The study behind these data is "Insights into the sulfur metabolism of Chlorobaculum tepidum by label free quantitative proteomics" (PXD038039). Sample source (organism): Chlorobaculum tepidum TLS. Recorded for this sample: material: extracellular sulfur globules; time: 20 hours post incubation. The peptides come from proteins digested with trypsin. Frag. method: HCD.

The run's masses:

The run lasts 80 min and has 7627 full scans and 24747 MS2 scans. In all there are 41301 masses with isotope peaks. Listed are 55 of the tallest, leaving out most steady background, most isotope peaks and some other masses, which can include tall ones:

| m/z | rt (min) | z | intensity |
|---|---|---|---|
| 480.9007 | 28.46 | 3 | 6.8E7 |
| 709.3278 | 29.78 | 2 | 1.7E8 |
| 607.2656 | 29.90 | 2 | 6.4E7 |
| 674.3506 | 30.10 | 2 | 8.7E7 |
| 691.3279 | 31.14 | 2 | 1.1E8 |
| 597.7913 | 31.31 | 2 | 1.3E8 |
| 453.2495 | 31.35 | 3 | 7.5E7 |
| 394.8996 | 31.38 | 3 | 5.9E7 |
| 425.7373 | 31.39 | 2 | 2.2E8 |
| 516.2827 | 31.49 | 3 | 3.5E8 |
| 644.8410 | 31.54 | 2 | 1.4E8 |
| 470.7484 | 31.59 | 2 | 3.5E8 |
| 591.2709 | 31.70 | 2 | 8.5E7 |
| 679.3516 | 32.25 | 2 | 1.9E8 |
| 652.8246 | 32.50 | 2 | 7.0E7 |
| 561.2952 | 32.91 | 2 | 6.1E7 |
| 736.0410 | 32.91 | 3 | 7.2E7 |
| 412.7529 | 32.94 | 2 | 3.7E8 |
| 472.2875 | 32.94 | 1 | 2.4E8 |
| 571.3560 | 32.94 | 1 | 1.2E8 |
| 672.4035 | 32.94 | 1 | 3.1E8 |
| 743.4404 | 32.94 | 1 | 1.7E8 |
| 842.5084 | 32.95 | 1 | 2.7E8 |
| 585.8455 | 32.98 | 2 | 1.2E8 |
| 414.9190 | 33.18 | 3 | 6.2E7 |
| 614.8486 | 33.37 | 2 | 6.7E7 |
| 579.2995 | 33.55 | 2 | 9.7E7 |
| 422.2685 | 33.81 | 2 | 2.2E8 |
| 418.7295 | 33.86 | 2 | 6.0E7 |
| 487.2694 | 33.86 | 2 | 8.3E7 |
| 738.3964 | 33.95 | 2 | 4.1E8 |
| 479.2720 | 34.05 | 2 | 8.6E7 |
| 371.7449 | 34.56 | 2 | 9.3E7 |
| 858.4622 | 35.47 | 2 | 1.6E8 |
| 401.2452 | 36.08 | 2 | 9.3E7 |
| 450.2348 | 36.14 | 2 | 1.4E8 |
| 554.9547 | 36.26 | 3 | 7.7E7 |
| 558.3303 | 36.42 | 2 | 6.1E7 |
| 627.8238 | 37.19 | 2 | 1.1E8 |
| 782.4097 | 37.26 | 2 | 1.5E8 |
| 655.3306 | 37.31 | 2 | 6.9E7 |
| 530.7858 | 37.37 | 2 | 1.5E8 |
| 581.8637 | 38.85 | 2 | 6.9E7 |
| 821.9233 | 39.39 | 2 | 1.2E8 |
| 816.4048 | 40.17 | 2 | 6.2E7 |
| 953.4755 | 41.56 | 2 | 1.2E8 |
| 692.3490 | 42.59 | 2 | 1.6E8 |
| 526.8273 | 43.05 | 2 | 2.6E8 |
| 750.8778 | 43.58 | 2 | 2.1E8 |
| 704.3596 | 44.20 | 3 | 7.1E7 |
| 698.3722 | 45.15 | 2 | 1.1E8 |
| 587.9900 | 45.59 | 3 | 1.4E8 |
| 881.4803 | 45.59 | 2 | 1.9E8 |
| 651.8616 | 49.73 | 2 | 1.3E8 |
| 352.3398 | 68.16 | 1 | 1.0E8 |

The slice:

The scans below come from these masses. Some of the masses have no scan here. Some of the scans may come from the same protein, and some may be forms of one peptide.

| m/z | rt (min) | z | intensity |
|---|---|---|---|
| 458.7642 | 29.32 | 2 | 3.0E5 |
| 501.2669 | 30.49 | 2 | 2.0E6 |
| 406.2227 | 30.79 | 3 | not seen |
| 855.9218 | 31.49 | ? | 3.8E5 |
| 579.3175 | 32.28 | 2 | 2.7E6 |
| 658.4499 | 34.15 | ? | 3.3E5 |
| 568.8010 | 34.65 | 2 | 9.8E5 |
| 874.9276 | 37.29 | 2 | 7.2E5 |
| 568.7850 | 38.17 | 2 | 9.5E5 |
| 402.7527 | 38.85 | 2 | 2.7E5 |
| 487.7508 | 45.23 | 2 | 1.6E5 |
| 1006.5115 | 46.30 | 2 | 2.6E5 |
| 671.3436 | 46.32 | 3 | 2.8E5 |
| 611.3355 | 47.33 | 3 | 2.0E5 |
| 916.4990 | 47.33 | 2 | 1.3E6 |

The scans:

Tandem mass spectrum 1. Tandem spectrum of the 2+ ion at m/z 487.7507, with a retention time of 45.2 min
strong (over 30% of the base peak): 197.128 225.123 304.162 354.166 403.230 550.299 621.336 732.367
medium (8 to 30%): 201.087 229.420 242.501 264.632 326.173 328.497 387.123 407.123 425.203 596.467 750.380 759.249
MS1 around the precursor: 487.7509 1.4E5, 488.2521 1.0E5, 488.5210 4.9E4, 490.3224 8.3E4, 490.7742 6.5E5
Peptide: [Gln->pyro-Glu]-QLEAFVER
Assignment confidence: 99%
Lower-ranked matches: none
Fragment ions: y4 at 550.299, y3 at 403.230, a2 at 197.128, y5 at 621.336, b3 at 354.166, y2 at 304.162, b2 at 225.123, y6-H2O at 732.367, internal-EA at 201.087, y6 at 750.380, a3 at 326.173, b4 at 425.203

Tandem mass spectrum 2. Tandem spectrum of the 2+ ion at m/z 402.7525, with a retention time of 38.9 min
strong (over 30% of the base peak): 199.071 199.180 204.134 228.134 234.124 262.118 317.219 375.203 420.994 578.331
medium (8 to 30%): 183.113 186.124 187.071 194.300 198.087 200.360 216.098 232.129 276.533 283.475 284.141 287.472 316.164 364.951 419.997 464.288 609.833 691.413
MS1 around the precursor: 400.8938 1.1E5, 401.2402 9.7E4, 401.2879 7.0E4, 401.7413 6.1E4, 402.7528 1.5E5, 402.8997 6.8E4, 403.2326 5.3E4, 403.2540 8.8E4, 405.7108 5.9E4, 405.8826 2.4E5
Peptide: IINFIGK
Assignment confidence: 99%
Lower-ranked matches: none
Fragment ions: a2 at 199.180, y2 at 204.134, internal-INF at 375.203, y5 at 578.331, y3 at 317.219, y6 at 691.413, y4 at 464.288, y2-H2O at 186.124

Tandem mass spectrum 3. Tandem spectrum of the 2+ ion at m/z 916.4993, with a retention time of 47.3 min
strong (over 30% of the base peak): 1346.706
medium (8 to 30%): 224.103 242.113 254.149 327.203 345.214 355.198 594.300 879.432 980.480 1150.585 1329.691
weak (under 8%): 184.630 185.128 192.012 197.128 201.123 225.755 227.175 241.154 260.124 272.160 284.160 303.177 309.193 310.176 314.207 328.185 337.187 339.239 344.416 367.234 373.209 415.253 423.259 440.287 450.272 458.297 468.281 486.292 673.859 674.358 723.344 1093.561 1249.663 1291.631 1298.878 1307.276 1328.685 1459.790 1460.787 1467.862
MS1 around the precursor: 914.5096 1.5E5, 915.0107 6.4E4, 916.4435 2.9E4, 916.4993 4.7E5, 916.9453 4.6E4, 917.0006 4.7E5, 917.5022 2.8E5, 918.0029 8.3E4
Peptide: ATSLLPVGITGVEGSFQR
Assignment confidence: 99%
Lower-ranked matches: none
Fragment ions: y13 at 1346.706, y11 at 1150.585, b3-H2O at 242.113, y9 at 980.480, b4-H2O at 355.198, y5 at 594.300, y8 at 879.432, y13-NH3 at 1329.691, a4 at 345.214, internal-PVG at 254.149, b4 at 373.209, b3 at 260.124, y10 at 1093.561, b5-H2O at 468.281, internal-LPVG at 367.234, y12 at 1249.663, y14 M+1 at 1460.787, internal-PV at 197.128, a5 at 458.297, internal-SL at 201.123, internal-SLL at 314.207, y13-H2O at 1328.685, y14 at 1459.790, y6 at 723.344, y13²⁺ M+1 at 674.358, y13²⁺ at 673.859, b5 at 486.292, internal-TSLL at 415.253, internal-GIT at 272.160, y2 at 303.177, internal-LL at 227.175

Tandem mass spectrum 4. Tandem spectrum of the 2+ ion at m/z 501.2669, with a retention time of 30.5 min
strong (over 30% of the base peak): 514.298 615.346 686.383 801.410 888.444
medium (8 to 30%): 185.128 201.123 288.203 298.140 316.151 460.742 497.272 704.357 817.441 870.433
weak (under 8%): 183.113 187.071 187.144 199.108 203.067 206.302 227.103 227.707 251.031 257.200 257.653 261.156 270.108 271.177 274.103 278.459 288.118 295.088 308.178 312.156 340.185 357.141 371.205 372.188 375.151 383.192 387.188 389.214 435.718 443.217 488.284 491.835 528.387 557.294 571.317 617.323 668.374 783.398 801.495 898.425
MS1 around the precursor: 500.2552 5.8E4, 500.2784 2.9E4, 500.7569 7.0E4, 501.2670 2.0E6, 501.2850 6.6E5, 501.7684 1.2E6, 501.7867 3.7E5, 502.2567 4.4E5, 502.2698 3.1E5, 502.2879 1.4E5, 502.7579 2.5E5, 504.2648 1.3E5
Peptide: LSDATPELR
Assignment confidence: 99%
Lower-ranked matches: none
Fragment ions: y7 at 801.410, y8 at 888.444, y4 at 514.298, y6 at 686.383, y5 at 615.346, y2 at 288.203, b2 at 201.123, y8-H2O at 870.433, b3-H2O at 298.140, y4-NH3 at 497.272, b3 at 316.151, y6-H2O at 668.374, b2-H2O at 183.113, internal-PE at 227.103, y7-H2O at 783.398, internal-SDA at 274.103, internal-DA at 187.071, internal-SDAT at 375.151, internal-SD at 203.067, internal-DAT at 288.118, y8-H2O²⁺ at 435.718, y2-NH3 at 271.177, y4²⁺ at 257.653, internal-PEL at 340.185, b4 at 387.188, internal-TP at 199.108, internal-DAT-H2O at 270.108, y5²⁺ at 308.178
Likely interfering peptide: IALSEVQNK, charge 2, m/z 501.28; its peaks: b2 at 185.128, y2 at 261.156, y3 at 389.214, y4 at 488.284, y5 at 617.323, y6 at 704.357, y7 at 817.441

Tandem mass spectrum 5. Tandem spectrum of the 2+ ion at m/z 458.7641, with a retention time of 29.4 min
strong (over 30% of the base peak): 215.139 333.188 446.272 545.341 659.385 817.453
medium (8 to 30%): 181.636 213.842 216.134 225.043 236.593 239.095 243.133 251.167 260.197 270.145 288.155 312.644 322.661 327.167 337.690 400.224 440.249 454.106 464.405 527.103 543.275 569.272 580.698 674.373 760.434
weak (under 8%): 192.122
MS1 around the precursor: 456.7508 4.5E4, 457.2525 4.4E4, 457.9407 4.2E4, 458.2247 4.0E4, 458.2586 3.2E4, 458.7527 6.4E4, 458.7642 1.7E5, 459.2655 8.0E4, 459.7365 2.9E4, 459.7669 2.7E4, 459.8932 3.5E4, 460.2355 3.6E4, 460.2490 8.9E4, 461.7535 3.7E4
Peptide: VGTNVITGR
Assignment confidence: 99%
Lower-ranked matches: none
Fragment ions: y4 at 446.272, y8 at 817.453, y3 at 333.188, y6 at 659.385, y5 at 545.341, internal-IT at 215.139, y8-H2O²⁺ at 400.224, y7 at 760.434

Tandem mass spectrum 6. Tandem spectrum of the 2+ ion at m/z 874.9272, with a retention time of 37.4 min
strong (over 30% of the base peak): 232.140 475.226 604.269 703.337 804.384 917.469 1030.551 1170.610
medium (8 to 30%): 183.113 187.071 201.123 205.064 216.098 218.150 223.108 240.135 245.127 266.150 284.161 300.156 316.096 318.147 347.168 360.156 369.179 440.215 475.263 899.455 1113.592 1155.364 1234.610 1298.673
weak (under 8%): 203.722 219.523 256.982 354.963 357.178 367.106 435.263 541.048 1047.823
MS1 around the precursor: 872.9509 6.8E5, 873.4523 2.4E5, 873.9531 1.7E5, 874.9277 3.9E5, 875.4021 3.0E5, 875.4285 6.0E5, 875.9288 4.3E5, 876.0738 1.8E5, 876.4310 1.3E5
Peptide: GELSQGM[Oxidation]ILTVEGADGR
Assignment confidence: 99%
Lower-ranked matches: none
Fragment ions: y8 at 804.384, y9 at 917.469, y12-CH4SO at 1170.610, y2 at 232.140, y10 at 1030.551, y7 at 703.337, y6 at 604.269, y5 at 475.226, b2 at 187.071, y12 at 1234.610, internal-LS at 201.123, y11-CH4SO at 1113.592, y13-CH4SO at 1298.673, b3 at 300.156, y3 at 347.168, internal-GM[Oxidation] at 205.064, internal-LS-H2O at 183.113, internal-GM[Oxidation]I at 318.147, internal-SQ at 216.098, y9-H2O at 899.455, b4-H2O at 369.179, internal-VEGA at 357.178

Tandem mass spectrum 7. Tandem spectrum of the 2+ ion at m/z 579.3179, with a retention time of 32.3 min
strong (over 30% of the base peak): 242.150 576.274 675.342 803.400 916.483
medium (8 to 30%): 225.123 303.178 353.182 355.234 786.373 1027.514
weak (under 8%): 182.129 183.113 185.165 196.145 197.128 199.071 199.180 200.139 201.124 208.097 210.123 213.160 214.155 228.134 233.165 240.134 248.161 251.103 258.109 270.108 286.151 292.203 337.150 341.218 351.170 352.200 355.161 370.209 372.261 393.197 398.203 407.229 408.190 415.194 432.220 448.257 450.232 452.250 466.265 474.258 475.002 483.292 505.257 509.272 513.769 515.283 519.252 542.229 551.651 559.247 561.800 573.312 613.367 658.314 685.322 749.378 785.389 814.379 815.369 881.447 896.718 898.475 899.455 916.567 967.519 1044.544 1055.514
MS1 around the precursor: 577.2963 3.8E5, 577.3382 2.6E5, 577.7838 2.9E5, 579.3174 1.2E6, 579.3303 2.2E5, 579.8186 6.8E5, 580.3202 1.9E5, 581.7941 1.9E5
Peptide: LQLQVGSEQR
Assignment confidence: 99%
Lower-ranked matches: none
Fragment ions: y8 at 916.483, b2 at 242.150, y5 at 576.274, y6 at 675.342, y7 at 803.400, b2-NH3 at 225.123, y2 at 303.178, y7-NH3 at 786.373, b3 at 355.234, y9-NH3 at 1027.514, y4 at 519.252, y9-H2O²⁺ at 513.769, a2 at 214.155, y7-H2O at 785.389, internal-QV-CO at 200.139, y8-NH3 at 899.455, y9 at 1044.544, y5-NH3 at 559.247, y7-H2O²⁺ at 393.197, internal-QLQ at 370.209, internal-QV at 228.134, y3 at 432.220, internal-LQV at 341.218, y2-NH3 at 286.151, b4 at 483.292, y8-H2O at 898.475, y6-NH3 at 658.314, b4-NH3 at 466.265, y8-NH3²⁺ at 450.232, internal-EQ at 258.109, y3-NH3 at 415.194

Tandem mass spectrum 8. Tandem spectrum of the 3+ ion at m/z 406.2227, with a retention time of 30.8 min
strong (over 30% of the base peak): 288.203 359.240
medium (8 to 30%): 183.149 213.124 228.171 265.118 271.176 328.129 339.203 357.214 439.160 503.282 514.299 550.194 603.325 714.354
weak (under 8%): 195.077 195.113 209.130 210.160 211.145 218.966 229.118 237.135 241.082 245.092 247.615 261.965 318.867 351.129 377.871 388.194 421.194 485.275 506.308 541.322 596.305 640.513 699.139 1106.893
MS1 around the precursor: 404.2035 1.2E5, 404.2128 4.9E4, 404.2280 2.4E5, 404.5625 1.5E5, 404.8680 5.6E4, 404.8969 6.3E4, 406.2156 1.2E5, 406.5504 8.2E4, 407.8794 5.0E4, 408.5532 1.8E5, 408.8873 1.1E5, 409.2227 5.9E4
Peptide: SKLSDATPELR
Assignment confidence: 90%
Lower-ranked matches: none
Fragment ions: y2 at 288.203, y2-NH3 at 271.176, y4 at 514.299, y3²⁺ at 209.130

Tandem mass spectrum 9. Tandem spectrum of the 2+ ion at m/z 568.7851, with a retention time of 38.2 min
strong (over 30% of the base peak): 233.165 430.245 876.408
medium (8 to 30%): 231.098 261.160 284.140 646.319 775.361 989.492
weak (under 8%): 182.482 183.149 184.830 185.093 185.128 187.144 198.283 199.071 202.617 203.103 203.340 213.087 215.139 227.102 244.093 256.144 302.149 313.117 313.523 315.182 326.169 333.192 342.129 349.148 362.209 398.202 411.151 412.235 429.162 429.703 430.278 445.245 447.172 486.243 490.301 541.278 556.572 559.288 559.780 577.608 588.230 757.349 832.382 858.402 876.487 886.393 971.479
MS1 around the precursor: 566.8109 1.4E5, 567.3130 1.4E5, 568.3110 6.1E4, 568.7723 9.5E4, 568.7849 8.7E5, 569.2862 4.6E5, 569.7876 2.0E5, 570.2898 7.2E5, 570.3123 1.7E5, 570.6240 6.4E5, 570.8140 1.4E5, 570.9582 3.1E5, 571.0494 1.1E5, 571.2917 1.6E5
Peptide: FLTESEPWK
Assignment confidence: 99%
Lower-ranked matches: none
Fragment ions: y7 at 876.408, a2 at 233.165, y3 at 430.245, y5 at 646.319, internal-PW at 284.140, b2 at 261.160, y6 at 775.361, y8 at 989.492, internal-TE at 231.098, internal-PW-CO at 256.144, precursor-H2O²⁺ at 559.780, y2 at 333.192, y7-H2O at 858.402, internal-TE-CO at 203.103, y6-H2O at 757.349, y8-H2O²⁺ at 486.243, y3-H2O at 412.235, y7-H2O²⁺ at 429.703, y4-H2O at 541.278, y8-H2O at 971.479, internal-LT at 215.139, b3 at 362.209, internal-TE-H2O at 213.087, internal-TESE at 447.172, y4 at 559.288, internal-LT-CO at 187.144, internal-EP at 227.102, y2-H2O at 315.182

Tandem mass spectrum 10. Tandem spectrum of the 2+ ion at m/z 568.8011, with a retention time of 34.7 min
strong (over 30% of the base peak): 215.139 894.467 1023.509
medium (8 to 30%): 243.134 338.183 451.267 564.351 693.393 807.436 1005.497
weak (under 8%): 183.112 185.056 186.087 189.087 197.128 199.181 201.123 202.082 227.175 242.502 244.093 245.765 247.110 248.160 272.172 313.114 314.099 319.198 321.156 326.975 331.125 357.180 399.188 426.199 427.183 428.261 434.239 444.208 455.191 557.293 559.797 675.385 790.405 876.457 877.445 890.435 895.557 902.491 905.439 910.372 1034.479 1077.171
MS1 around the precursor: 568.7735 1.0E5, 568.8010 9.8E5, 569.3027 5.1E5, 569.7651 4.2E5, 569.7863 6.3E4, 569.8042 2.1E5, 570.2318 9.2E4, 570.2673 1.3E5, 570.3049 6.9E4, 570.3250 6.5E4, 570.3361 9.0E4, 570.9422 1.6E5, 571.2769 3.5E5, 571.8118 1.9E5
Peptide: IESNELLYR
Assignment confidence: 99%
Lower-ranked matches: none
Fragment ions: y7 at 894.467, y8 at 1023.509, a2 at 215.139, b2 at 243.134, y4 at 564.351, y3 at 451.267, y8-H2O at 1005.497, y6 at 807.436, y2 at 338.183, y5 at 693.393, internal-ESN at 331.125, internal-SN at 202.082, y7-H2O at 876.457, y7-NH3 at 877.445, y2-NH3 at 321.156, y5-H2O at 675.385, b4 at 444.208, b4-NH3 at 427.183, precursor-H2O²⁺ at 559.797, internal-NE at 244.093, internal-NEL at 357.180, internal-ESN-H2O at 313.114, y3-NH3 at 434.239, internal-LL-CO at 199.181, y6-NH3 at 790.405, b4-H2O at 426.199, internal-LL at 227.175

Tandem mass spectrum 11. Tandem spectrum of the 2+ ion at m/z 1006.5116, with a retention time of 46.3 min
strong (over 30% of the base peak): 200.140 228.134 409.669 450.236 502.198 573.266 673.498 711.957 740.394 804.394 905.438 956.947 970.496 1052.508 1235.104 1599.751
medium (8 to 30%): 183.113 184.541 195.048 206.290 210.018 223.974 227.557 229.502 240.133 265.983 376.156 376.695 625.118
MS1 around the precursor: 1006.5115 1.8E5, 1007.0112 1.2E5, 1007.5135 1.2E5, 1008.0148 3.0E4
Peptide: QVLSGIAQYFTPEQM[Oxidation]VGK
Assignment confidence: 90%
Lower-ranked matches: none
Fragment ions: y7-CH4SO at 740.394, y7 at 804.394, y4 at 450.236, b2 at 228.134, a2 at 200.140, y9 at 1052.508, y8 at 905.438, internal-PEQM[Oxidation] at 502.198

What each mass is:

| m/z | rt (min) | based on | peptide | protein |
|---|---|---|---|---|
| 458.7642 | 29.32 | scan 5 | VGTNVITGR | proB |
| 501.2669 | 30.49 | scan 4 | LSDATPELR | metG |
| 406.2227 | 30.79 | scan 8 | SKLSDATPELR | metG |
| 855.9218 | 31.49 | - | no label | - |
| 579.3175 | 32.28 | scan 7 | LQLQVGSEQR | metG |
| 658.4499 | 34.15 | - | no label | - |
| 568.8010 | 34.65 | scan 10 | IESNELLYR | Peptide ABC transporter, permease protein, putative (Q8KCP9) |
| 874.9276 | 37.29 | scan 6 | GELSQGM[Oxidation]ILTVEGADGR | metG |
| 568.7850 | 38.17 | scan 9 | FLTESEPWK | metG |
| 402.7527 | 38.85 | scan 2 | IINFIGK | metG |
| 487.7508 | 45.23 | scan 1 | [Gln->pyro-Glu]-QLEAFVER | metG |
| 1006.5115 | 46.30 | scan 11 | QVLSGIAQYFTPEQM[Oxidation]VGK | metG |
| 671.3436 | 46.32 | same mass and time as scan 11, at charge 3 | QVLSGIAQYFTPEQM[Oxidation]VGK | metG |
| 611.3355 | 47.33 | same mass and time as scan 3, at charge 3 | ATSLLPVGITGVEGSFQR | proB |
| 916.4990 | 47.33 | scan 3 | ATSLLPVGITGVEGSFQR | proB |

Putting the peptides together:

- Scans 1, 2, 4, 6, 7, 8, 9 and 11: 8 peptides of Methionine--tRNA ligase (metG, P59077). These scans cover residues 177-187, 202-209, 295-301, 469-477, 628-655 and 670-686 of its 703 residues.
- Scans 3 and 5: 2 peptides of Glutamate 5-kinase (proB, Q8KCG4). These scans cover residues 15-23 and 296-313 of its 361 residues.